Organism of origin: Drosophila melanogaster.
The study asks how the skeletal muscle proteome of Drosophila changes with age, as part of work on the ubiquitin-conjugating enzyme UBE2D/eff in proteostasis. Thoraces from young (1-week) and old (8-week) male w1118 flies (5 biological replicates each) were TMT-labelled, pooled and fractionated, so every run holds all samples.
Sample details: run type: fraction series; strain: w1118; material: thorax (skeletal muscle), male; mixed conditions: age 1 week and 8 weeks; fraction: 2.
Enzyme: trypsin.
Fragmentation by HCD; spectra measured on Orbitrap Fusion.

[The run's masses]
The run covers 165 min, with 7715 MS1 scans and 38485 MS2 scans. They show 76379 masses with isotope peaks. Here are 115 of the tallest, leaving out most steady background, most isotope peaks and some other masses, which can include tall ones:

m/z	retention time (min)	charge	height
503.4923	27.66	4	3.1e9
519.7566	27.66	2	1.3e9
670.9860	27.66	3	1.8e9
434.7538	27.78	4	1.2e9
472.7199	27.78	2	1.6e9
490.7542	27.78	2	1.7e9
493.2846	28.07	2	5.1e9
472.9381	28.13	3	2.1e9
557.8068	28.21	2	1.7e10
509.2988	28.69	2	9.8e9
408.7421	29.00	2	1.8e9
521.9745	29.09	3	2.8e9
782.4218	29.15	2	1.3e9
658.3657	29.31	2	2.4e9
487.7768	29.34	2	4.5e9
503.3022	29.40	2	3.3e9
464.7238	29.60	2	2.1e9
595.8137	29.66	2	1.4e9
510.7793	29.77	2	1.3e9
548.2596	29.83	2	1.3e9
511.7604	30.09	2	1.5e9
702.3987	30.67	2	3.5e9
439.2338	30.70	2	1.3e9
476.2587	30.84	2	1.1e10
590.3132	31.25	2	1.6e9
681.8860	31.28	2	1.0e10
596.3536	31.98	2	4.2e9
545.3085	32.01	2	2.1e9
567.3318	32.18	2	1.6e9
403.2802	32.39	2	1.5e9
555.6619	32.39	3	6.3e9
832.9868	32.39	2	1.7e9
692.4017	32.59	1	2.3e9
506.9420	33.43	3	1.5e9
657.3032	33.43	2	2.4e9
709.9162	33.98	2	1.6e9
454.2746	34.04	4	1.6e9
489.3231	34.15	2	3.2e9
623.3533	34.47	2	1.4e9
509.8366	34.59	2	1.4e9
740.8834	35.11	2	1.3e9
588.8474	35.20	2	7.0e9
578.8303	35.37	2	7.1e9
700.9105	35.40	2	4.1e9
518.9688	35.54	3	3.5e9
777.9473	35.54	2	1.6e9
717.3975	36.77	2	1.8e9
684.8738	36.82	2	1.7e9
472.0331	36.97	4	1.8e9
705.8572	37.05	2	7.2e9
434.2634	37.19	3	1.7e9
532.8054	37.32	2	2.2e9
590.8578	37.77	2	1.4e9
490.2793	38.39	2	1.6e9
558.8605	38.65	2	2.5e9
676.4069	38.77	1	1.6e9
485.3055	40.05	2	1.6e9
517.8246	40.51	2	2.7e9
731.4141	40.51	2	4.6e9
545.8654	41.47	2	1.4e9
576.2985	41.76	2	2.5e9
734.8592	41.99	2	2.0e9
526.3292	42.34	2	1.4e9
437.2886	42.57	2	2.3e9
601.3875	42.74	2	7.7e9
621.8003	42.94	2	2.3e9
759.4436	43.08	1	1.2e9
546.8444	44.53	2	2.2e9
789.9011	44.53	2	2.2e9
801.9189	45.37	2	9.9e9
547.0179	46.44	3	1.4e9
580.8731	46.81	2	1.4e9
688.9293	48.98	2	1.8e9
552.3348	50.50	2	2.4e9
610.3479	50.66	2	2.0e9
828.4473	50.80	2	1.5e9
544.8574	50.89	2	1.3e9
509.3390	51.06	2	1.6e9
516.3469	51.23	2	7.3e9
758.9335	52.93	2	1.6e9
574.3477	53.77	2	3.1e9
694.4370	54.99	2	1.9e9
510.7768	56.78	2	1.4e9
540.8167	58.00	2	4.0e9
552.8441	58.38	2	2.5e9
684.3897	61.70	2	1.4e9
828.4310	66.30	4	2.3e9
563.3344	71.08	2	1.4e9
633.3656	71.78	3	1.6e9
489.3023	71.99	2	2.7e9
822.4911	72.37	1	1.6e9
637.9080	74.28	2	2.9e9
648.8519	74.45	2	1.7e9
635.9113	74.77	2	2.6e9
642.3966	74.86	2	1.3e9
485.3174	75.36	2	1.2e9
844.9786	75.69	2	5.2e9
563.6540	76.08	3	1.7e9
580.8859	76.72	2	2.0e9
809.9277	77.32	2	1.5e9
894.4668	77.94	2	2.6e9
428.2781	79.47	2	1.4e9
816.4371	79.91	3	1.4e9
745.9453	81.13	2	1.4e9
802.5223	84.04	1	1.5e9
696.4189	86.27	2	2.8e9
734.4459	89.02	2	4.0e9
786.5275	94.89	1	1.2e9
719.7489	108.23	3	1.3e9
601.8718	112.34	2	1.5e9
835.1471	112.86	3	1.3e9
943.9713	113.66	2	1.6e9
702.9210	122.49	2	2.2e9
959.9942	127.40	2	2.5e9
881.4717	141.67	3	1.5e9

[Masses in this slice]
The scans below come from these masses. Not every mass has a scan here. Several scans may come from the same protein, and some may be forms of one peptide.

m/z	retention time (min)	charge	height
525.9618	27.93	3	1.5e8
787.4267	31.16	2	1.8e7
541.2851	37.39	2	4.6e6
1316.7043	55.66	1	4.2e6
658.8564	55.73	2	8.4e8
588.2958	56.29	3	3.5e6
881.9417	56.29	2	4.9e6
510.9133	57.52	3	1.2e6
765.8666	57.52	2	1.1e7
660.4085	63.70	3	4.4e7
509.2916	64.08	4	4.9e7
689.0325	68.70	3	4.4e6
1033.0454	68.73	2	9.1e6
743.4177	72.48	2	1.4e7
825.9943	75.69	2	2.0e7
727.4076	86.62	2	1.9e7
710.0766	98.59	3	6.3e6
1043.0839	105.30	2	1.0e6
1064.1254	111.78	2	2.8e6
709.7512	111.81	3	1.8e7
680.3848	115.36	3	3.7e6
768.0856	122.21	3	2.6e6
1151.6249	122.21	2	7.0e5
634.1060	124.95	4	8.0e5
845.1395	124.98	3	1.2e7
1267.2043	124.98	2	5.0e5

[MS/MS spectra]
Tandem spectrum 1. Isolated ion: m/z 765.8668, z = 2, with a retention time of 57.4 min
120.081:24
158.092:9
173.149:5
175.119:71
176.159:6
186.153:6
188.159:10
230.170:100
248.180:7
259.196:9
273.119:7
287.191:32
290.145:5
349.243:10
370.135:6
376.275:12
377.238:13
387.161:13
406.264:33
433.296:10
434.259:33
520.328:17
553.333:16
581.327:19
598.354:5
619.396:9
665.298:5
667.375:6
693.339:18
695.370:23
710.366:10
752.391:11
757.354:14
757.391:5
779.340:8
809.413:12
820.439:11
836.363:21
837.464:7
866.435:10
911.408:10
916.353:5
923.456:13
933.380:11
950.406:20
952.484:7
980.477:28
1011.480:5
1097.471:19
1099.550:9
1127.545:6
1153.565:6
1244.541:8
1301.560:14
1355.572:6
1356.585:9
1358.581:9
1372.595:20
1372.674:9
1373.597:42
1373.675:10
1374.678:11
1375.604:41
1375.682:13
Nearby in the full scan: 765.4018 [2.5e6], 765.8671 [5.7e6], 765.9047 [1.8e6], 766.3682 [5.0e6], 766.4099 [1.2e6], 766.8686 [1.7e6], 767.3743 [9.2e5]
Candidate peptides:
  [TMT6plex]-GFFNGGGGGFNDR	99%
Interpreted peaks:
120.08 F immonium
158.09 y1-NH3
175.12 y1
230.17 intact tag
259.20 a1
273.12 y2-NH3
287.19 b1
290.15 y2
387.16 y3-NH3
406.26 a2
434.26 b2
553.33 a3
581.33 b3
665.30 y6
667.38 a4
695.37 b4
752.39 b5
757.35 prec-NH3²⁺
779.34 y8
809.41 b6
836.36 y9
866.44 b7
923.46 b8
933.38 y10-NH3
950.41 y10
952.48 a9
980.48 b9
1097.47 y11
1099.55 a10
1127.55 b10
1244.54 y12

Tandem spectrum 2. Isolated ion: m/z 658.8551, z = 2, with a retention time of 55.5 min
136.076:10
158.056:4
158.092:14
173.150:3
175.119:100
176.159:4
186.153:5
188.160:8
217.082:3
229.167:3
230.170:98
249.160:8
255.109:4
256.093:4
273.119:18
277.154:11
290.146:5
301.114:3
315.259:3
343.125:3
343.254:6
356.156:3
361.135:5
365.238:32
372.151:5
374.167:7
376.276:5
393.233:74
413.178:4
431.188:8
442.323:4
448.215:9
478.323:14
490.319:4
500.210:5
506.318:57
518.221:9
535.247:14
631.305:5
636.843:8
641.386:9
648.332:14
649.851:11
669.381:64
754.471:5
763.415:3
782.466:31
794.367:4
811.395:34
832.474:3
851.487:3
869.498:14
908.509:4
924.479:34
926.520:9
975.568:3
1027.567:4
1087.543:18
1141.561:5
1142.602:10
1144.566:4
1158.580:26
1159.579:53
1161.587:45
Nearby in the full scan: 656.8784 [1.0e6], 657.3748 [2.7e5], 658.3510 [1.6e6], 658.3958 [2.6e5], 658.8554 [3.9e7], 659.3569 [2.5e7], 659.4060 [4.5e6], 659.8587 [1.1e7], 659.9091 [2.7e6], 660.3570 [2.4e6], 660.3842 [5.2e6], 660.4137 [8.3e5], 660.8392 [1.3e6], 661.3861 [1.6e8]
Candidate peptides:
  [TMT6plex]-YIYLSGTDR	99%
Interpreted peaks:
136.08 Y immonium
158.09 y1-NH3
175.12 y1
217.08 int(TD)
230.17 intact tag
249.16 int(IY-CO)
273.12 y2-NH3
277.15 int(IY)
290.15 y2
361.14 int(SGTD)
365.24 a1
374.17 y3-NH3
393.23 b1
431.19 y4-NH3
448.22 y4
478.32 a2
506.32 b2
518.22 y5-NH3
535.25 y5
631.31 y6-NH3
641.39 a3
648.33 y6
649.85 prec-H2O²⁺
669.38 b3
754.47 a4
782.47 b4
794.37 y7-NH3
811.40 y7
851.49 b5-H2O
869.50 b5
908.51 b6-H2O
924.48 y8
926.52 b6
1027.57 b7
1142.60 b8

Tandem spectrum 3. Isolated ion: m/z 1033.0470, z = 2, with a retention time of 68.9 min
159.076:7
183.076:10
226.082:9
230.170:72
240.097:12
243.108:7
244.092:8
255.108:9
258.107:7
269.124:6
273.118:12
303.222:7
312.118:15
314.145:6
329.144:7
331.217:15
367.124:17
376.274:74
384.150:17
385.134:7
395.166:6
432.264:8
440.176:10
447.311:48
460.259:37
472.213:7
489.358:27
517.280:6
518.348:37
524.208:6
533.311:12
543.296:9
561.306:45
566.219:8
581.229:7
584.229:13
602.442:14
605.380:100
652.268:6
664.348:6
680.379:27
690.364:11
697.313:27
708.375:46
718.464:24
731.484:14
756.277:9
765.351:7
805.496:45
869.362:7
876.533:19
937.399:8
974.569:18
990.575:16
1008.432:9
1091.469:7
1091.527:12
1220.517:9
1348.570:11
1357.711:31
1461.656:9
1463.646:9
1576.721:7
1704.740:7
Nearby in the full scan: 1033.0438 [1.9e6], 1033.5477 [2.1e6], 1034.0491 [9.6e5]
Candidate peptides:
  [TMT6plex]-TETFPGNDNEEILK[TMT6plex]	99%
Interpreted peaks:
230.17 intact tag
269.12 int(PGN)
303.22 a1
331.22 b1
376.27 y1
384.15 int(PGND)
432.26 a2
460.26 b2
489.36 y2
533.31 a3
543.30 b3-H2O
561.31 b3
602.44 y3
680.38 a4
690.36 b4-H2O
708.38 b4
731.48 y4
974.57 y6
1091.53 b8
1357.71 y10
1463.65 b11
1576.72 b12

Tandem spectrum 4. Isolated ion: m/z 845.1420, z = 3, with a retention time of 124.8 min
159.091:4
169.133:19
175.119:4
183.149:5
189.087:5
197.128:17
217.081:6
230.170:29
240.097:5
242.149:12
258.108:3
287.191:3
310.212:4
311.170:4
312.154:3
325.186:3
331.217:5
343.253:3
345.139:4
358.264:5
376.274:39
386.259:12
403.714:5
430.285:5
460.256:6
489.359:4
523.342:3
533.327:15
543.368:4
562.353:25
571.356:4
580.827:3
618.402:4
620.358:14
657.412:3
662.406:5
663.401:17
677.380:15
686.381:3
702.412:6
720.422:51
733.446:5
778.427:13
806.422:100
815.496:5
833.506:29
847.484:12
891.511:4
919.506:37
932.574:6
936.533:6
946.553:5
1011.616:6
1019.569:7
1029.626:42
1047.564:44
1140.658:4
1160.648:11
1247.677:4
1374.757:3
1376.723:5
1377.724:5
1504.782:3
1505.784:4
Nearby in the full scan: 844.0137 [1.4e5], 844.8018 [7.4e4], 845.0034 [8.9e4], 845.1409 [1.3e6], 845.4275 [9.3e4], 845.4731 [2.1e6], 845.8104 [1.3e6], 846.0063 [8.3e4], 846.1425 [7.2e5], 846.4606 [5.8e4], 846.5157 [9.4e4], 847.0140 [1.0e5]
Candidate peptides:
  [TMT6plex]-GVFSGELQLSEQPVLGTWK[TMT6plex]	99%
Interpreted peaks:
159.09 W immonium
169.13 int(PV-CO)
189.09 int(SE-CO)
197.13 int(PV)
217.08 int(SE)
230.17 intact tag
240.10 int(EQ-H2O)
242.15 int(LQ)
258.11 int(EQ)
287.19 b1
310.21 int(PVL)
325.19 int(QPV)
345.14 int(SEQ)
358.26 a2
376.27 y1
386.26 b2
533.33 b3
562.35 y2
620.36 b4
663.40 y3
677.38 b5
702.41 y4-H2O
720.42 y4
778.43 a6
806.42 b6
815.50 y5-H2O
833.51 y5
891.51 a7
919.51 b7
932.57 y6
1011.62 y7-H2O
1019.57 a8
1029.63 y7
1047.56 b8
1140.66 y8-NH3
1160.65 b9
1247.68 b10
1376.72 b11
1377.72 b11 isotope
1504.78 b12
1505.78 b12 isotope

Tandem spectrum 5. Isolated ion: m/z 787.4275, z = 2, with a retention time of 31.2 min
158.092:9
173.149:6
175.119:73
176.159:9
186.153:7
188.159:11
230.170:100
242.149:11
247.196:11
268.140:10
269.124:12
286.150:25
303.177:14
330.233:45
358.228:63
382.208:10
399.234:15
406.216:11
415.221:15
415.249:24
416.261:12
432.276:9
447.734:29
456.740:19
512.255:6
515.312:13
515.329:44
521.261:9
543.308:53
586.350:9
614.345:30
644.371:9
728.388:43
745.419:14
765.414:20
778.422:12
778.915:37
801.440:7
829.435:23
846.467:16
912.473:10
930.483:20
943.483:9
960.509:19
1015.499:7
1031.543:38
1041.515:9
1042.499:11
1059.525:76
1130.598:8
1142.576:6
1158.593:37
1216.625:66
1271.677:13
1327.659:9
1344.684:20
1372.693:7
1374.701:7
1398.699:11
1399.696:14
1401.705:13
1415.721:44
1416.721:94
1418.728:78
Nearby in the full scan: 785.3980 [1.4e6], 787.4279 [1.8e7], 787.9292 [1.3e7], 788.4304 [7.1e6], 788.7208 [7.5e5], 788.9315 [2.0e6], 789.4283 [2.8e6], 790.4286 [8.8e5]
Candidate peptides:
  [TMT6plex]-QGQANTTEVLQR	99%
Interpreted peaks:
158.09 y1-NH3
175.12 y1
230.17 intact tag
242.15 int(LQ)
286.15 y2-NH3
303.18 y2
330.23 a1
358.23 b1
399.23 y3-NH3
415.22 y7-NH3²⁺
415.25 b2
416.26 y3
515.31 a3
515.33 y4
543.31 b3
586.35 a4
614.35 b4
644.37 y5
728.39 b5
745.42 y6
778.42 prec-H2O²⁺
778.92 prec-NH3²⁺
801.44 a6
829.44 b6
846.47 y7
912.47 b7-H2O
930.48 b7
943.48 y8-NH3
960.51 y8
1031.54 y9
1041.52 b8-H2O
1042.50 b8-NH3
1059.53 b8
1130.60 a9
1142.58 y10-NH3
1158.59 b9
1216.63 y11
1271.68 b10

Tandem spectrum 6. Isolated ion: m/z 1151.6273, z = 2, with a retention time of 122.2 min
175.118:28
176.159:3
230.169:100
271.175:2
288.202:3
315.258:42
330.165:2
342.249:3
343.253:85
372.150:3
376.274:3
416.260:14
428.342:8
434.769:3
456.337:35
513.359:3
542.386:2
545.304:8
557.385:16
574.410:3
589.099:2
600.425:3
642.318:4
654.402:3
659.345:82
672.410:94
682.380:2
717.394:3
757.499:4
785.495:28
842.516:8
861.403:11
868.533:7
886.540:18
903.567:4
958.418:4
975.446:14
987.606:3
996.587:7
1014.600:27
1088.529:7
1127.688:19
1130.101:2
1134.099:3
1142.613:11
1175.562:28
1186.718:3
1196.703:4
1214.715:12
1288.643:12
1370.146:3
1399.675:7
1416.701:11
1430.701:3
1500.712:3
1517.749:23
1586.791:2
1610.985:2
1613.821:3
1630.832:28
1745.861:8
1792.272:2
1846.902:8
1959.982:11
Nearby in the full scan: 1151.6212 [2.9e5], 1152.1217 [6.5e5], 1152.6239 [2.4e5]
Candidate peptides:
  [TMT6plex]-LLTDLTQLSLNSDNEQLR	99%
Interpreted peaks:
175.12 y1
230.17 intact tag
271.18 y2-NH3
288.20 y2
315.26 a1
330.17 int(LTD)
343.25 b1
372.15 int(NEQ)
416.26 y3
428.34 a2
456.34 b2
545.30 y4
557.39 b3
642.32 y5-NH3
654.40 b4-H2O
659.35 y5
672.41 b4
757.50 a5
785.50 b5
861.40 y7
868.53 b6-H2O
886.54 b6
958.42 y8-NH3
975.45 y8
996.59 b7-H2O
1014.60 b7
1088.53 y9
1127.69 b8
1142.61 prec-H2O²⁺
1175.56 y10
1186.72 a9
1196.70 b9-H2O
1214.72 b9
1288.64 y11
1399.68 y12-NH3
1416.70 y12
1500.71 y13-NH3
1517.75 y13
1613.82 y14-NH3
1630.83 y14
1745.86 y15
1846.90 y16
1959.98 y17

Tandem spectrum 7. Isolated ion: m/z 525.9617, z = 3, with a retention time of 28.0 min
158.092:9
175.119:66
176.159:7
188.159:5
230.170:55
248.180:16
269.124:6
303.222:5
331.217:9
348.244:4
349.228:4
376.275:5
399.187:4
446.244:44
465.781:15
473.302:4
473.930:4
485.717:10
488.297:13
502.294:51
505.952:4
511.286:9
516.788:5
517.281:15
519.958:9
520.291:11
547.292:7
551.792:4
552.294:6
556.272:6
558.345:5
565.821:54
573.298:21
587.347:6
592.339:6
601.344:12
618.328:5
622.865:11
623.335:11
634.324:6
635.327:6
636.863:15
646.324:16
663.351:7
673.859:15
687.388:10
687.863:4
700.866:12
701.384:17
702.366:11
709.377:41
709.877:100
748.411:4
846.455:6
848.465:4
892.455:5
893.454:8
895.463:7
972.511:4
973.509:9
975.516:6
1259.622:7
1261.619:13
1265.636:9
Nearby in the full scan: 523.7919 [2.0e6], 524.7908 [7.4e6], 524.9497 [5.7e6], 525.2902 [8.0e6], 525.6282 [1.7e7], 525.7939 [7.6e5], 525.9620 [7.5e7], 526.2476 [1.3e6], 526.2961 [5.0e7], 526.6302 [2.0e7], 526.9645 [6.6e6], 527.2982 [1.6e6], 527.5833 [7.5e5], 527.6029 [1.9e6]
Candidate peptides:
  [TMT6plex]-TDAEK[TMT6plex]PTAER	99%
Interpreted peaks:
158.09 y1-NH3
175.12 y1
230.17 intact tag
303.22 a1
331.22 b1
399.19 int(PTAE)
446.24 b2
465.78 y6²⁺
502.29 b5²⁺
517.28 b3
519.96 prec-H2O³⁺
520.29 prec-NH3³⁺
556.27 y5-NH3
558.35 int(AEK[TMT6plex])
565.82 y8²⁺
573.30 y5
592.34 b7-H2O²⁺
601.34 b7²⁺
618.33 a4
623.34 y9²⁺
636.86 b8²⁺
646.32 b4
701.38 b9²⁺

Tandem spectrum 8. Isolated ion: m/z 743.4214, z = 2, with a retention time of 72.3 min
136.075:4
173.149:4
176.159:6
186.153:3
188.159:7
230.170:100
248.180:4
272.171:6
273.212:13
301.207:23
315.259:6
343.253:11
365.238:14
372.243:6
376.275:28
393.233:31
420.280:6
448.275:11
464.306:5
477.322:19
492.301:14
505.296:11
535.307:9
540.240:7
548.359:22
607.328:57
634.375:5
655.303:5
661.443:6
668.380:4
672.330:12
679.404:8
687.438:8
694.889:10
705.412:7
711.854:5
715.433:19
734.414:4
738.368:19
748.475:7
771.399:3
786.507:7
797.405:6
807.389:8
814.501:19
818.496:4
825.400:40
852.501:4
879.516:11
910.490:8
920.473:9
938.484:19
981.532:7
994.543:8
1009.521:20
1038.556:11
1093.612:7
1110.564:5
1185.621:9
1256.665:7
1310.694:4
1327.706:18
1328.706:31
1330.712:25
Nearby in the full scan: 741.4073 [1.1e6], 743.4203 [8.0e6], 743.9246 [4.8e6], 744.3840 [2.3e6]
Candidate peptides:
  [TMT6plex]-YVDMSIATK[TMT6plex]	99%
Interpreted peaks:
136.08 Y immonium
230.17 intact tag
365.24 a1
376.28 y1
393.23 b1
464.31 a2
477.32 y2
492.30 b2
548.36 y3
607.33 b3
661.44 y4
734.41 prec-H2O²⁺
738.37 b4
748.48 y5
797.41 a5
807.39 b5-H2O
825.40 b5
879.52 y6
910.49 a6
920.47 b6-H2O
938.48 b6
981.53 a7
994.54 y7
1009.52 b7
1093.61 y8
1110.56 b8
Probably mixed in: [TMT6plex]-AAYVALYEK[TMT6plex] (2+, m/z 743.44): b2 372.24, b3 535.31, b4 634.38, y3 668.38, b5 705.41, b6 818.50, y5 852.50

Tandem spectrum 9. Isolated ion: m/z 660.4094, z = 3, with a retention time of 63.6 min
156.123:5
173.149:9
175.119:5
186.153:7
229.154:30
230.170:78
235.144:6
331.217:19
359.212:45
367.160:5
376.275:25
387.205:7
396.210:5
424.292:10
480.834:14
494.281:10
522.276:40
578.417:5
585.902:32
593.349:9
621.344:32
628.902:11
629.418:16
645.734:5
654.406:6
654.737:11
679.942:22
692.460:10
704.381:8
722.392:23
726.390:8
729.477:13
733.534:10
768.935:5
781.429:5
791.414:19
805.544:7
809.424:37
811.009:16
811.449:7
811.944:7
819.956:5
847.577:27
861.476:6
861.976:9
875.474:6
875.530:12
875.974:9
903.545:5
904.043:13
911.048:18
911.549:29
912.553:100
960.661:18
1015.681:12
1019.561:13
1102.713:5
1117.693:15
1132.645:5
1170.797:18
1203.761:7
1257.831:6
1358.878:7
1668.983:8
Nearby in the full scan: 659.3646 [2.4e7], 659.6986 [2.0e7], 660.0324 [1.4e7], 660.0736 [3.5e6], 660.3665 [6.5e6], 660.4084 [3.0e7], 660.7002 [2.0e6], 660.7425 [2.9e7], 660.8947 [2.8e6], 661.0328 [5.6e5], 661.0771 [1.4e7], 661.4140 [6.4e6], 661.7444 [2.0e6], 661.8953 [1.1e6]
Candidate peptides:
  [TMT6plex]-EYVTSPIINK[TMT6plex]K[TMT6plex]	99%
Interpreted peaks:
230.17 intact tag
331.22 a1
359.21 b1
376.28 y1
424.29 y3²⁺
480.83 y4²⁺
494.28 a2
522.28 b2
585.90 y6²⁺
593.35 a3
621.34 b3
629.42 y7²⁺
654.41 prec-H2O³⁺
654.74 prec-NH3³⁺
679.94 y8²⁺
704.38 b4-H2O
722.39 b4
729.48 y9²⁺
733.53 y2
781.43 a5
791.41 b5-H2O
809.42 b5
811.01 y10²⁺
847.58 y3
960.66 y4
1019.56 b7
1132.65 b8
1170.80 y6
1257.83 y7
1358.88 y8

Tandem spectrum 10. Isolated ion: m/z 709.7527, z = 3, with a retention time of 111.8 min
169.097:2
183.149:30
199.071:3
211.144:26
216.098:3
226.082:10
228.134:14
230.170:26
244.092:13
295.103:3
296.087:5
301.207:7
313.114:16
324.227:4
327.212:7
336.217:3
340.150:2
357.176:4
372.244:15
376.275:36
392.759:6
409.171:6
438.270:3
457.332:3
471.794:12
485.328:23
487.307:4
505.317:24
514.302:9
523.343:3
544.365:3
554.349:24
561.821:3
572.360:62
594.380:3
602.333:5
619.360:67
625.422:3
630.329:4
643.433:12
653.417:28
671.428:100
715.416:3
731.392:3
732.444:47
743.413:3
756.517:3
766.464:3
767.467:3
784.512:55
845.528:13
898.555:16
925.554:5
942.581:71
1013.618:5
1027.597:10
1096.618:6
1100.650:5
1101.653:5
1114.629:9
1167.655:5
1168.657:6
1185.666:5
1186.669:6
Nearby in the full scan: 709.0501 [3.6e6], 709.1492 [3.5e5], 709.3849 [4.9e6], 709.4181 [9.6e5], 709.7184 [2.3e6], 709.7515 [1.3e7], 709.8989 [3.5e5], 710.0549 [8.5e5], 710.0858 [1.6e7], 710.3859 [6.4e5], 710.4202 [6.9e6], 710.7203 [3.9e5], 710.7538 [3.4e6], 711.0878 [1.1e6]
Candidate peptides:
  [TMT6plex]-AALSVLNESAPLLNEK[TMT6plex]	99%
Interpreted peaks:
169.10 int(AP)
183.15 int(PL-CO)
211.14 int(PL)
216.10 int(NE-CO)
226.08 int(NE-H2O)
228.13 int(LN)
230.17 intact tag
244.09 int(NE)
301.21 b1
324.23 int(PLL)
357.18 int(LNE)
372.24 b2
376.28 y1
438.27 int(PLLN)
457.33 a3
471.79 y6²⁺
485.33 b3
487.31 y2-H2O
505.32 y2
544.37 a4
554.35 b4-H2O
572.36 b4
602.33 y3-NH3
619.36 y3
643.43 a5
653.42 b5-H2O
671.43 b5
715.42 y4-NH3
732.44 y4
756.52 a6
784.51 b6
845.53 y5
898.56 b7
925.55 y6-NH3
942.58 y6
1013.62 y7
1027.60 b8
1096.62 b9-H2O
1100.65 y8
1101.65 y8 isotope
1114.63 b9
1167.66 b10-H2O
1168.66 b10-H2O isotope
1185.67 b10
1186.67 b10 isotope

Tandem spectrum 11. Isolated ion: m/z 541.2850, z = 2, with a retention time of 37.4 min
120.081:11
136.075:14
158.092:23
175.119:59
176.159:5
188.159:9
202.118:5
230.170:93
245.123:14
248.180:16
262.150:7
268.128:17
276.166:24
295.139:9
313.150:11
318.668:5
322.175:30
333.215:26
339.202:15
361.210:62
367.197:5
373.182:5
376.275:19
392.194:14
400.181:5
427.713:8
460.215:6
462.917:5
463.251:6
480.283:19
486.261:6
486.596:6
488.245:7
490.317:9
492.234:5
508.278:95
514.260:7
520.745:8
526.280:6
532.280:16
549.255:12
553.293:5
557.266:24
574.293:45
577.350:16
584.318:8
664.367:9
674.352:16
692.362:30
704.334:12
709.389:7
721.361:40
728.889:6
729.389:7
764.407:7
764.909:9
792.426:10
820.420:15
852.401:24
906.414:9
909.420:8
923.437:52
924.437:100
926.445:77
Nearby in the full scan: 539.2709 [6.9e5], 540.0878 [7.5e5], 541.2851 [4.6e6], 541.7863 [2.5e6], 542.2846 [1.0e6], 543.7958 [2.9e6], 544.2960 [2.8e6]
Candidate peptides:
  [TMT6plex]-MFPSQSR	98%
Interpreted peaks:
120.08 F immonium
158.09 y1-NH3
175.12 y1
230.17 intact tag
245.12 y2-NH3
262.15 y2
295.14 int(PSQ-H2O)
313.15 int(PSQ)
333.22 a1
361.21 b1
373.18 y3-NH3
400.18 int(PSQS)
460.22 y4-NH3
480.28 a2
508.28 b2
532.28 prec-H2O²⁺
557.27 y5-NH3
574.29 y5
664.37 a4
674.35 b4-H2O
692.36 b4
704.33 y6-NH3
721.36 y6
792.43 a5
820.42 b5

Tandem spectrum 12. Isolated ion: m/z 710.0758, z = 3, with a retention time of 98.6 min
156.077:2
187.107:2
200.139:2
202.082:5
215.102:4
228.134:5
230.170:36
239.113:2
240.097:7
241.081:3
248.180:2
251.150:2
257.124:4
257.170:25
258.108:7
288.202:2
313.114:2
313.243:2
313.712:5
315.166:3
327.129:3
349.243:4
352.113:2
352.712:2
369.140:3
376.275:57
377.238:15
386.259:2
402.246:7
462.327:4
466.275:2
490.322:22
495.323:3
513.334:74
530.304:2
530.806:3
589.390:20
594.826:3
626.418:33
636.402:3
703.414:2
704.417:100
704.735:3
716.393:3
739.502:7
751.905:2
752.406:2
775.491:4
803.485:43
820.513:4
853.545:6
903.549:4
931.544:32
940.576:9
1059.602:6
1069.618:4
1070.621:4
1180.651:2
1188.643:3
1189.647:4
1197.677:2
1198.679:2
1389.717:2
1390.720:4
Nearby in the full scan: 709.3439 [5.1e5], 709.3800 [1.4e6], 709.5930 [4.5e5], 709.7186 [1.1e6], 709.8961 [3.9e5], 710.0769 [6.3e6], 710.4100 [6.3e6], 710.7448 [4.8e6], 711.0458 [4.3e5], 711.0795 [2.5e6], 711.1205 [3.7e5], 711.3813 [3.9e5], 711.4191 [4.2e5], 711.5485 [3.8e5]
Candidate peptides:
  [TMT6plex]-FIVDVQQESNLLHK[TMT6plex]	99%
Interpreted peaks:
187.11 int(VD-CO)
200.14 int(VQ-CO)
202.08 int(SN)
215.10 int(VD)
228.13 int(VQ)
230.17 intact tag
240.10 int(QE-H2O)
251.15 int(LH)
257.12 int(QQ)
257.17 y2²⁺
258.11 int(QE)
313.71 y3²⁺
315.17 int(SNL)
349.24 a1
376.28 y1
377.24 b1
462.33 a2
490.32 b2
495.32 y2-H2O
513.33 y2
589.39 b3
626.42 y3
704.42 b4
739.50 y4
775.49 a5
803.49 b5
853.55 y5
903.55 a6
931.54 b6
940.58 y6
1059.60 b7
1069.62 y7
1070.62 y7 isotope
1180.65 y8-NH3
1188.64 b8
1189.65 b8 isotope
1197.68 y8
1198.68 y8 isotope
1389.72 b10

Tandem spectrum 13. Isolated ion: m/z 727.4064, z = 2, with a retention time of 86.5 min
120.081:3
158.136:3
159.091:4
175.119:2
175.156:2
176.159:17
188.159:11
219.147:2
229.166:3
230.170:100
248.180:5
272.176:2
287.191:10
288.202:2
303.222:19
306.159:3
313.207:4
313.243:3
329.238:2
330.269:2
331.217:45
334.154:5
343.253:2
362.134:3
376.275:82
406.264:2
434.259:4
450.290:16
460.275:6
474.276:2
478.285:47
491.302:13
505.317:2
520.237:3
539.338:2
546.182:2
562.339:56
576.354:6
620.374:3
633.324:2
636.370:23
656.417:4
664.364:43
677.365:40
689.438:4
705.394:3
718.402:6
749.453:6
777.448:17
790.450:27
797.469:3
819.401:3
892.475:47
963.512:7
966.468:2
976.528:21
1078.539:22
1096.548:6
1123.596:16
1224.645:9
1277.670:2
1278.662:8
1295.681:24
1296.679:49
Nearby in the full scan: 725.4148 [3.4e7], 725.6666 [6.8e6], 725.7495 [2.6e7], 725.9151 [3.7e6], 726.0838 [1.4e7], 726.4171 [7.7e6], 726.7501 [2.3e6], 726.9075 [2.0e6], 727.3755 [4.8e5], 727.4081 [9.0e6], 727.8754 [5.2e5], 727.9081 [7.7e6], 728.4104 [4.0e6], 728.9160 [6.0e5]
Candidate peptides:
  [TMT6plex]-TFWIDADK[TMT6plex]	99%
Interpreted peaks:
120.08 F immonium
159.09 W immonium
230.17 intact tag
303.22 a1
306.16 int(FW-CO)
331.22 b1
334.15 int(FW)
376.28 y1
450.29 a2
460.28 b2-H2O
474.28 y2-NH3
478.29 b2
491.30 y2
562.34 y3
636.37 a3
664.36 b3
677.37 y4
718.40 prec-H2O²⁺
749.45 a4
777.45 b4
790.45 y5
892.48 b5
963.51 b6
976.53 y6
1078.54 b7
1123.60 y7

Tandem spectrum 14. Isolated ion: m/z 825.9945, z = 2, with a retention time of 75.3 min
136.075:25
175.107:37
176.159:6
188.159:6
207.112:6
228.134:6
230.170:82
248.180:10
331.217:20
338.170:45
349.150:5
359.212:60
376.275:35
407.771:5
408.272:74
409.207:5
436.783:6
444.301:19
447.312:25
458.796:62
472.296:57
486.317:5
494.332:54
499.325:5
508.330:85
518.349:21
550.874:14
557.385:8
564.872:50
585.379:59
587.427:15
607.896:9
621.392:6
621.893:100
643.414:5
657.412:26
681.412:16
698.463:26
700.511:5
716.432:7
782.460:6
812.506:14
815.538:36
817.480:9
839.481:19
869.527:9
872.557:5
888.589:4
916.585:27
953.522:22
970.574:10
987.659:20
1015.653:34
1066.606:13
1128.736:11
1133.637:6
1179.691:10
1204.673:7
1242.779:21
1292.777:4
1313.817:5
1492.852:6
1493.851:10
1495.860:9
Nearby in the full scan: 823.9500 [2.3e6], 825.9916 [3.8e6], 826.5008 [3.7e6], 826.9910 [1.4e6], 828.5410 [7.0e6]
Candidate peptides:
  [TMT6plex]-EILLNGTYAAK[TMT6plex]	99%
Interpreted peaks:
136.08 Y immonium
230.17 intact tag
331.22 a1
359.21 b1
376.28 y1
444.30 a2
447.31 y2
472.30 b2
518.35 y3
557.39 a3
585.38 b3
681.41 y4
698.46 b4
782.46 y5
812.51 b5
817.48 prec-NH3²⁺
839.48 y6
869.53 b6
953.52 y7
970.57 b7
1066.61 y8
1133.64 b8
1179.69 y9
1204.67 b9
1292.78 y10

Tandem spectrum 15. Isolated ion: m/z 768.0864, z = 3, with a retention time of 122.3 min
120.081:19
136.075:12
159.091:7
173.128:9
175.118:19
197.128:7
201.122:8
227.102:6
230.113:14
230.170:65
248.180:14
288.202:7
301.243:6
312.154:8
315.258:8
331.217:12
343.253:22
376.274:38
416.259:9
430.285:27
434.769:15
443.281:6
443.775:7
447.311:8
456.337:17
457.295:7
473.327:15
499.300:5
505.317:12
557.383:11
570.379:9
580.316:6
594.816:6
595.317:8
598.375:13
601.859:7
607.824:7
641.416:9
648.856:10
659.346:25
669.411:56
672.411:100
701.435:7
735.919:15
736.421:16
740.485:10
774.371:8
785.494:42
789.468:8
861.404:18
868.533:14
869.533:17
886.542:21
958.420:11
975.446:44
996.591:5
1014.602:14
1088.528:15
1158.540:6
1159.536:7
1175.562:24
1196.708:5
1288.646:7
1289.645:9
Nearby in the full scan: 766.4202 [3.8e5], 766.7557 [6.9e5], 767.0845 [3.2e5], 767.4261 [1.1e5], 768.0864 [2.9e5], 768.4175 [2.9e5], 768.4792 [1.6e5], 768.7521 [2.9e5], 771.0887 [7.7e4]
Same neutral mass as scan 6, at another charge and at about the same time. Recurring here: that scan's y2, y3, y5, y7, y8, y9, y10 and y11.
Candidate peptides:
  [TMT6plex]-LLTDLTQLSLNSDNEQLR	99%
Interpreted peaks:
173.13 int(LS-CO)
175.12 y1
201.12 int(LS)
230.11 int(TQ)
230.17 intact tag
288.20 y2
315.26 a1
343.25 b1
416.26 y3
456.34 b2
557.38 b3
659.35 y5
672.41 b4
774.37 y6
785.49 b5
861.40 y7
868.53 b6-H2O
886.54 b6
958.42 y8-NH3
975.45 y8
996.59 b7-H2O
1014.60 b7
1088.53 y9
1158.54 y10-NH3
1159.54 y10-NH3 isotope
1175.56 y10
1196.71 b9-H2O
1288.65 y11
1289.65 y11 isotope

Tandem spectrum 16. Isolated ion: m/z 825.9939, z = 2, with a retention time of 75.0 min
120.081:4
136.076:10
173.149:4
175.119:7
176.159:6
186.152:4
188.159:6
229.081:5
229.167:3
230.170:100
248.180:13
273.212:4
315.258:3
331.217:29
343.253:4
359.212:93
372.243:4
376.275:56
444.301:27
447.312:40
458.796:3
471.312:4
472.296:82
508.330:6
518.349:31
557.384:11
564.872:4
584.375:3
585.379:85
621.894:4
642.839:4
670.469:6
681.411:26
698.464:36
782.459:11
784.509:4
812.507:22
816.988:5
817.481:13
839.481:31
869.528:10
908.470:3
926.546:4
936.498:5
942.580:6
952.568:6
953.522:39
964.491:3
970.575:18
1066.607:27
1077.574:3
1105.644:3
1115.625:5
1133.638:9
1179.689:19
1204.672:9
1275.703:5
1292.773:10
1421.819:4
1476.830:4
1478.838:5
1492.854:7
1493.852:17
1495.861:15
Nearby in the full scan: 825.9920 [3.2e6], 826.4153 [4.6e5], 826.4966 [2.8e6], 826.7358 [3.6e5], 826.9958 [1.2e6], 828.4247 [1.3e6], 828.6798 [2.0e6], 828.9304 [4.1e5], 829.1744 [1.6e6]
Same precursor as scan 14 and at about the same time. Shared peaks include that scan's y3, y4, y5, y6, y7, y8, y9 and y10.
Candidate peptides:
  [TMT6plex]-EILLNGTYAAK[TMT6plex]	99%
Interpreted peaks:
136.08 Y immonium
230.17 intact tag
331.22 a1
359.21 b1
376.28 y1
444.30 a2
447.31 y2
472.30 b2
518.35 y3
557.38 a3
585.38 b3
670.47 a4
681.41 y4
698.46 b4
782.46 y5
784.51 a5
812.51 b5
816.99 prec-H2O²⁺
817.48 prec-NH3²⁺
839.48 y6
869.53 b6
936.50 y7-NH3
942.58 a7
952.57 b7-H2O
953.52 y7
970.58 b7
1066.61 y8
1105.64 a8
1115.63 b8-H2O
1133.64 b8
1179.69 y9
1204.67 b9
1275.70 b10
1292.77 y10

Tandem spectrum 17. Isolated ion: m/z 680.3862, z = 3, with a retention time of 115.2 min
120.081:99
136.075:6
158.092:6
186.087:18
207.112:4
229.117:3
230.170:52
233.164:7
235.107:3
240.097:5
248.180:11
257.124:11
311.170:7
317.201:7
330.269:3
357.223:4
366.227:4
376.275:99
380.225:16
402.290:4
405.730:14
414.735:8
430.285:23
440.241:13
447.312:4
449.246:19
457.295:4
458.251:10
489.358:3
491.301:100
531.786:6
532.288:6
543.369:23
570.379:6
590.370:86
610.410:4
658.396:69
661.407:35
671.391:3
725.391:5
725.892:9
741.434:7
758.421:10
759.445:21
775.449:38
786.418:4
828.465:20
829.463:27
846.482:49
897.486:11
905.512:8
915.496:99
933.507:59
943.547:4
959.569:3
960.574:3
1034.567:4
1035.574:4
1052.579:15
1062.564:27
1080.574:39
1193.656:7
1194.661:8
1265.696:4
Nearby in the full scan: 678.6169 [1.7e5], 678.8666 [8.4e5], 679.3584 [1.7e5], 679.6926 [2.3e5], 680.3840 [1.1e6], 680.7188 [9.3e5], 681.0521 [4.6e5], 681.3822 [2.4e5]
Candidate peptides:
  [TMT6plex]-SILDTSSFIANAVDK[TMT6plex]	99%
Interpreted peaks:
120.08 F immonium
158.09 int(AN-CO)
186.09 int(AN)
207.11 int(SF-CO)
229.12 int(LD)
230.17 intact tag
235.11 int(SF)
257.12 int(ANA)
317.20 b1
376.28 y1
402.29 a2
430.29 b2
491.30 y2
543.37 b3
590.37 y3
658.40 b4
661.41 y4
741.43 b5-H2O
758.42 y5-NH3
759.45 b5
775.45 y5
828.47 b6-H2O
829.46 y6-NH3
846.48 b6
905.51 a7
915.50 b7-H2O
933.51 b7
959.57 y7
960.57 y7 isotope
1052.58 a8
1062.56 b8-H2O
1080.57 b8
1193.66 b9
1194.66 b9 isotope

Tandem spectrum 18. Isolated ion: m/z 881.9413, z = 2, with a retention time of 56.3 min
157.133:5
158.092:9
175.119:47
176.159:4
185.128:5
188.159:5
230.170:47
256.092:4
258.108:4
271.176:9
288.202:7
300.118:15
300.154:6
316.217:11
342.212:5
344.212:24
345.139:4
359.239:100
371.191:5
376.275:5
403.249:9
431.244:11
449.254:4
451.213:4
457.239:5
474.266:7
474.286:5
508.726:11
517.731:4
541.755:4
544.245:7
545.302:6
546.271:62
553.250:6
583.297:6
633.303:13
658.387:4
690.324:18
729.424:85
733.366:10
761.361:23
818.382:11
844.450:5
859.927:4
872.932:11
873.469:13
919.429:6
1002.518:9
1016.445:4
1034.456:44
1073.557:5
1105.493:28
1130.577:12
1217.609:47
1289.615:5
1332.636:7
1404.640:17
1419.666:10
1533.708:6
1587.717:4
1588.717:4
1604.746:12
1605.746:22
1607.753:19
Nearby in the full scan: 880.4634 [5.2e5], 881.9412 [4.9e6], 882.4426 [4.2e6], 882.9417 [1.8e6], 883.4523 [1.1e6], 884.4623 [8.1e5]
Candidate peptides:
  [TMT6plex]-NSDSGAGTDALADALR	99%
Interpreted peaks:
157.13 int(AL-CO)
158.09 y1-NH3
175.12 y1
185.13 int(AL)
230.17 intact tag
258.11 int(ADA)
271.18 y2-NH3
288.20 y2
300.15 int(DAL)
316.22 a1
342.21 y3-NH3
344.21 b1
345.14 int(AGTD)
359.24 y3
371.19 int(DALA)
403.25 a2
431.24 b2
457.24 y4-NH3
474.27 y4
545.30 y5
546.27 b3
633.30 b4
658.39 y6
690.32 b5
729.42 y7
733.37 a6
761.36 b6
818.38 b7
844.45 y8
872.93 prec-H2O²⁺
919.43 b8
1002.52 y10
1016.45 b9-H2O
1034.46 b9
1073.56 y11
1105.49 b10
1130.58 y12
1217.61 y13
1289.62 b12
1332.64 y14
1404.64 b13
1419.67 y15

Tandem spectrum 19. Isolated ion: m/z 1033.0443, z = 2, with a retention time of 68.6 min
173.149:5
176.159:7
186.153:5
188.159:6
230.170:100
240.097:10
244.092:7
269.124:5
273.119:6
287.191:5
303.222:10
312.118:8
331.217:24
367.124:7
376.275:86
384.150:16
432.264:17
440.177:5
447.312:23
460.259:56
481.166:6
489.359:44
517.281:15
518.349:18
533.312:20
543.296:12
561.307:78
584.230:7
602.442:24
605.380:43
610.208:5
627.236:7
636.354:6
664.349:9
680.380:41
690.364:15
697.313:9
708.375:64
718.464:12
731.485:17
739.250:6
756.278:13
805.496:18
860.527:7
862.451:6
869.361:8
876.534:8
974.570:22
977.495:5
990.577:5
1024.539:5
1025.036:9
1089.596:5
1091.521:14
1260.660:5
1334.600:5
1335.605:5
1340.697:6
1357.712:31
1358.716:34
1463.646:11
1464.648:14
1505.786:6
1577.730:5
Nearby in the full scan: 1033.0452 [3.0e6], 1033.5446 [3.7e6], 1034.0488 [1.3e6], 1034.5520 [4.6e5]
Same precursor as scan 3 and at about the same time. The peaks in common include that scan's b8, b11, y1, y2, y3, y4, y6 and y10.
Candidate peptides:
  [TMT6plex]-TETFPGNDNEEILK[TMT6plex]	99%
Interpreted peaks:
230.17 intact tag
244.09 int(NE)
269.12 int(PGN)
303.22 a1
331.22 b1
376.28 y1
384.15 int(PGND)
432.26 a2
460.26 b2
489.36 y2
533.31 a3
543.30 b3-H2O
561.31 b3
602.44 y3
627.24 int(PGNDNE)
680.38 a4
690.36 b4-H2O
708.38 b4
731.49 y4
860.53 y5
862.45 b6
974.57 y6
1024.54 prec-NH3²⁺
1025.04 prec-NH3²⁺ isotope
1089.60 y7
1091.52 b8
1260.66 y9
1334.60 b10
1335.61 b10 isotope
1340.70 y10-NH3
1357.71 y10
1358.72 y10 isotope
1463.65 b11
1464.65 b11 isotope

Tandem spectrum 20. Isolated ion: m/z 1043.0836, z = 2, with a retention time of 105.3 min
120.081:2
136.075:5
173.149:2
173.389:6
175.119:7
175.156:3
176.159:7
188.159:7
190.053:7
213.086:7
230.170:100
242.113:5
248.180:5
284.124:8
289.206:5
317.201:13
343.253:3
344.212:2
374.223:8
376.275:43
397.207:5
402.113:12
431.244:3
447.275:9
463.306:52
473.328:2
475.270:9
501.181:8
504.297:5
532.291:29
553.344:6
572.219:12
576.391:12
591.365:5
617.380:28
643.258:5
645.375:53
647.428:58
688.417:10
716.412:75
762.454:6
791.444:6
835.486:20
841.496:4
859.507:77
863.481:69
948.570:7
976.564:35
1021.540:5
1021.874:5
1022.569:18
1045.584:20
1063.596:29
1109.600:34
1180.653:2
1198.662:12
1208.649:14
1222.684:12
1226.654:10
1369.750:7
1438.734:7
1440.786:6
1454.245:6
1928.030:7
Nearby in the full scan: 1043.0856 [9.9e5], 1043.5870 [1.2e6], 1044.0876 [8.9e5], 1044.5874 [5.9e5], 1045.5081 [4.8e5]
Candidate peptides:
  [TMT6plex]-SGTGLAFISYPDAISK[TMT6plex]	99%
Interpreted peaks:
120.08 F immonium
136.08 Y immonium
213.09 int(PD)
230.17 intact tag
284.12 int(PDA)
289.21 a1
317.20 b1
374.22 b2
376.28 y1
397.21 int(PDAI)
447.28 a3
463.31 y2
475.27 b3
504.30 a4
532.29 b4
576.39 y3
617.38 a5
645.38 b5
647.43 y4
688.42 a6
716.41 b6
762.45 y5
835.49 a7
841.50 y6-H2O
859.51 y6
863.48 b7
948.57 a8
976.56 b8
1022.57 y7
1045.58 b9-H2O
1063.60 b9
1109.60 y8
1198.66 a10
1208.65 b10-H2O
1222.68 y9
1226.65 b10
1369.75 y10
1438.73 b12
1440.79 y11

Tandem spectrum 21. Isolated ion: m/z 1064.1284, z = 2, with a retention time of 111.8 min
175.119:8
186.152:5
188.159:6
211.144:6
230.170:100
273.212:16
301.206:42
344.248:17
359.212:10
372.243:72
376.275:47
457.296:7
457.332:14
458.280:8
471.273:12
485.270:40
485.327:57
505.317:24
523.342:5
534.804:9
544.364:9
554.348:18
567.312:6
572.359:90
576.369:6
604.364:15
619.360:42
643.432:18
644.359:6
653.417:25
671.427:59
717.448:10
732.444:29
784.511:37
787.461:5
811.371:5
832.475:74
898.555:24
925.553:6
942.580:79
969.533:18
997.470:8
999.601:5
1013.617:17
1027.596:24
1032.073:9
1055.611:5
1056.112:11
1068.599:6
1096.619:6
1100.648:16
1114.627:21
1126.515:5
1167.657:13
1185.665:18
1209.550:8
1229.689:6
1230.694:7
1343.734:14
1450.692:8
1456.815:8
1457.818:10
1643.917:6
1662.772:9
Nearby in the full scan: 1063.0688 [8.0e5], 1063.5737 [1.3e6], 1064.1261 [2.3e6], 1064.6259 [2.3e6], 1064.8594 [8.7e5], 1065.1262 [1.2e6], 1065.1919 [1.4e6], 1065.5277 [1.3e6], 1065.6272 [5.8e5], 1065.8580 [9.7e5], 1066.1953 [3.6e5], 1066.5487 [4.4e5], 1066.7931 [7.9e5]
Same neutral mass as scan 10, at another charge and at about the same time. Shared peaks include that scan's b10, y1, y2, y3, y4, y6, y7 and y8.
Candidate peptides:
  [TMT6plex]-AALSVLNESAPLLNEK[TMT6plex]	99%
Interpreted peaks:
211.14 int(PL)
230.17 intact tag
273.21 a1
301.21 b1
344.25 a2
372.24 b2
376.28 y1
457.33 a3
485.33 b3
505.32 y2
544.36 a4
554.35 b4-H2O
567.31 int(PLLNE)
572.36 b4
619.36 y3
643.43 a5
653.42 b5-H2O
671.43 b5
732.44 y4
784.51 b6
898.56 b7
925.55 y6-NH3
942.58 y6
999.60 a8
1013.62 y7
1027.60 b8
1055.61 prec-NH3²⁺
1056.11 prec-NH3²⁺ isotope
1096.62 b9-H2O
1100.65 y8
1114.63 b9
1167.66 b10-H2O
1185.67 b10
1229.69 y9
1230.69 y9 isotope
1343.73 y10
1456.82 y11
1457.82 y11 isotope
Probably mixed in: [TMT6plex]-LNFIDHVVGNQPDLQM[Oxidation]ESVASWYER (3+, m/z 1064.86): y1 175.12, b2 457.30, b3 604.36, b4 717.45, y6 811.37, b5 832.48, b6 969.53, y8 997.47, b7 1068.60, y9 1126.52

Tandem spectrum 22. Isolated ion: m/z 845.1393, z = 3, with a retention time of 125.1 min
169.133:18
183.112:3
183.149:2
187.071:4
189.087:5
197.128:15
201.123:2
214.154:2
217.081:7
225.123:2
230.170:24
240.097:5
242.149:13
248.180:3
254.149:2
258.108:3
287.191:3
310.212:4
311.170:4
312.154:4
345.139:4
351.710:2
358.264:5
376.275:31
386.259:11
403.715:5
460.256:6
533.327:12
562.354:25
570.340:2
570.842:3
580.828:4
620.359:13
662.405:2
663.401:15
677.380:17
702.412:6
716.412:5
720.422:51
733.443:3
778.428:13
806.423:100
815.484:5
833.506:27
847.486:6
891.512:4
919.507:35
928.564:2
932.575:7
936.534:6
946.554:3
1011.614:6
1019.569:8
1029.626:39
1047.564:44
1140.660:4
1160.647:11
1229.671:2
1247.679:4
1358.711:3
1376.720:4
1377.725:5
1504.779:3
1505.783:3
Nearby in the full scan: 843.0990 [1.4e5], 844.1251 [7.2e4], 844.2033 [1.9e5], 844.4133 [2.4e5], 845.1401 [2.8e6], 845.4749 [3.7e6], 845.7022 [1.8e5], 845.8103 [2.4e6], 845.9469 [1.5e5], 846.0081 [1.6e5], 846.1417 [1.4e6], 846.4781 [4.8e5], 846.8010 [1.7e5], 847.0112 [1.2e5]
Same precursor as scan 4 and at about the same time. Recurring here: that scan's b12, y1, y2, y3, y4, y5, y6 and y7.
Candidate peptides:
  [TMT6plex]-GVFSGELQLSEQPVLGTWK[TMT6plex]	99%
Interpreted peaks:
169.13 int(PV-CO)
183.11 int(LS-H2O)
187.07 int(GE)
189.09 int(SE-CO)
197.13 int(PV)
201.12 int(LS)
214.15 int(LQ-CO)
217.08 int(SE)
230.17 intact tag
240.10 int(EQ-H2O)
242.15 int(LQ)
258.11 int(EQ)
287.19 b1
310.21 int(PVL)
345.14 int(SEQ)
351.71 y4-H2O²⁺
358.26 a2
376.28 y1
386.26 b2
533.33 b3
562.35 y2
570.34 y8-H2O²⁺
570.84 y8-H2O²⁺ isotope
620.36 b4
663.40 y3
677.38 b5
702.41 y4-H2O
720.42 y4
778.43 a6
806.42 b6
833.51 y5
891.51 a7
919.51 b7
932.58 y6
1011.61 y7-H2O
1019.57 a8
1029.63 y7
1047.56 b8
1140.66 y8-NH3
1160.65 b9
1229.67 b10-H2O
1247.68 b10
1358.71 b11-H2O
1376.72 b11
1377.73 b11 isotope
1504.78 b12
1505.78 b12 isotope

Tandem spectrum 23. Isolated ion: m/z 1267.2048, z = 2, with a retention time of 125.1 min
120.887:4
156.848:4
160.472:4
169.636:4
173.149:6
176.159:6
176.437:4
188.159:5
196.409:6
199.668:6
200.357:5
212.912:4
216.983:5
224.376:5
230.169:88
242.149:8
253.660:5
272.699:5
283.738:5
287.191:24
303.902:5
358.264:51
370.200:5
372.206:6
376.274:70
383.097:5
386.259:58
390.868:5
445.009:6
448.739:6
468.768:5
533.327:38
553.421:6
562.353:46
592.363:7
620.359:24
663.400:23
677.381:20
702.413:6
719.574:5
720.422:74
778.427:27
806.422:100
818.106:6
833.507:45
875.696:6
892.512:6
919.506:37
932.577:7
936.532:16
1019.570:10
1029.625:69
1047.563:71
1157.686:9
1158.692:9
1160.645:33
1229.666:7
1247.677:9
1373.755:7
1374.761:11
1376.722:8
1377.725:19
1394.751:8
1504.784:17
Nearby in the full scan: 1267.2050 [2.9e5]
The same neutral mass as scan 22, at another charge and at about the same time. Recurring here: scan 22's b12, y1, y2, y3, y4, y5, y6 and y7.
Candidate peptides:
  [TMT6plex]-GVFSGELQLSEQPVLGTWK[TMT6plex]	99%
Interpreted peaks:
230.17 intact tag
242.15 int(LQ)
287.19 b1
358.26 a2
376.27 y1
386.26 b2
533.33 b3
562.35 y2
592.36 a4
620.36 b4
663.40 y3
677.38 b5
702.41 y4-H2O
720.42 y4
778.43 a6
806.42 b6
833.51 y5
919.51 b7
932.58 y6
1019.57 a8
1029.63 y7
1047.56 b8
1157.69 y8
1158.69 y8 isotope
1160.65 b9
1229.67 b10-H2O
1247.68 b10
1373.76 y10
1376.72 b11
1504.78 b12

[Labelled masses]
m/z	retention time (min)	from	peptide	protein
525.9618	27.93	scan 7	[TMT6plex]-TDAEK[TMT6plex]PTAER	NAAT1
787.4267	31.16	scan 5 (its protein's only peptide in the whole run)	[TMT6plex]-QGQANTTEVLQR	Reps (rests on one peptide)
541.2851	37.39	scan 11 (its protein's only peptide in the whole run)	[TMT6plex]-MFPSQSR	mew (rests on one peptide)
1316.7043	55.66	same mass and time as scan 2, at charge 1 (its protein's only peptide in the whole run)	[TMT6plex]-YIYLSGTDR	chic (rests on one peptide)
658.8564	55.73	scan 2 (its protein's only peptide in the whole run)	[TMT6plex]-YIYLSGTDR	chic (rests on one peptide)
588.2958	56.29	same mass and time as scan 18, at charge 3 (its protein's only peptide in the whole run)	[TMT6plex]-NSDSGAGTDALADALR	WASp (rests on one peptide)
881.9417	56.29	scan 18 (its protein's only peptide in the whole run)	[TMT6plex]-NSDSGAGTDALADALR	WASp (rests on one peptide)
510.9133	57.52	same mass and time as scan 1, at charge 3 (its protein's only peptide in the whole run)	[TMT6plex]-GFFNGGGGGFNDR	FI21105p1 (M4YQ43) (rests on one peptide)
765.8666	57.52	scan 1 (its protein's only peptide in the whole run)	[TMT6plex]-GFFNGGGGGFNDR	FI21105p1 (M4YQ43) (rests on one peptide)
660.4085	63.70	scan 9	[TMT6plex]-EYVTSPIINK[TMT6plex]K[TMT6plex]	ATPsynO
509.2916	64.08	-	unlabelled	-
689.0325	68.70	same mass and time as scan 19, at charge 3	[TMT6plex]-TETFPGNDNEEILK[TMT6plex]	Mms19
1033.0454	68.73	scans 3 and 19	[TMT6plex]-TETFPGNDNEEILK[TMT6plex]	Mms19
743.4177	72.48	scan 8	[TMT6plex]-YVDMSIATK[TMT6plex]	ATPsynO
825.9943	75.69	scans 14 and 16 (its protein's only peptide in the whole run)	[TMT6plex]-EILLNGTYAAK[TMT6plex]	SRPK (rests on one peptide)
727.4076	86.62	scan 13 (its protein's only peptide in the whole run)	[TMT6plex]-TFWIDADK[TMT6plex]	ref(2)P (rests on one peptide)
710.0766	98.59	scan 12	[TMT6plex]-FIVDVQQESNLLHK[TMT6plex]	Mms19
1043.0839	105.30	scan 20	[TMT6plex]-SGTGLAFISYPDAISK[TMT6plex]	NAAT1
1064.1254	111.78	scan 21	[TMT6plex]-AALSVLNESAPLLNEK[TMT6plex]	Mms19
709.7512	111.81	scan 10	[TMT6plex]-AALSVLNESAPLLNEK[TMT6plex]	Mms19
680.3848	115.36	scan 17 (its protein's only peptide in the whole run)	[TMT6plex]-SILDTSSFIANAVDK[TMT6plex]	Mtmr6 (rests on one peptide)
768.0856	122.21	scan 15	[TMT6plex]-LLTDLTQLSLNSDNEQLR	Mms19
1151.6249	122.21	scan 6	[TMT6plex]-LLTDLTQLSLNSDNEQLR	Mms19
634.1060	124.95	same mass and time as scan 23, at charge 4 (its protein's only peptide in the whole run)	[TMT6plex]-GVFSGELQLSEQPVLGTWK[TMT6plex]	TepII (rests on one peptide)
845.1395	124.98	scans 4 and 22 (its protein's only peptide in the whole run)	[TMT6plex]-GVFSGELQLSEQPVLGTWK[TMT6plex]	TepII (rests on one peptide)
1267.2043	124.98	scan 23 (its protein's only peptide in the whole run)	[TMT6plex]-GVFSGELQLSEQPVLGTWK[TMT6plex]	TepII (rests on one peptide)

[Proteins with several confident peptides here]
- Scans 3, 6, 10, 12, 15, 19 and 21: 4 peptides of MMS19 nucleotide excision repair protein (Mms19, Q95U54). These scans cover residues 298-311, 453-468, 581-594 and 671-688 of its 959 residues.
- Scans 7 and 20: 2 peptides of Sodium-dependent nutrient amino acid transporter 1 (NAAT1, Q9W4C5). These scans cover residues 29-38 and 379-394 of its 641 residues.
- Scans 8 and 9: 2 peptides of ATP synthase subunit O, mitochondrial (ATPsynO, Q24439). These scans cover residues 72-82 and 189-197 of its 209 residues.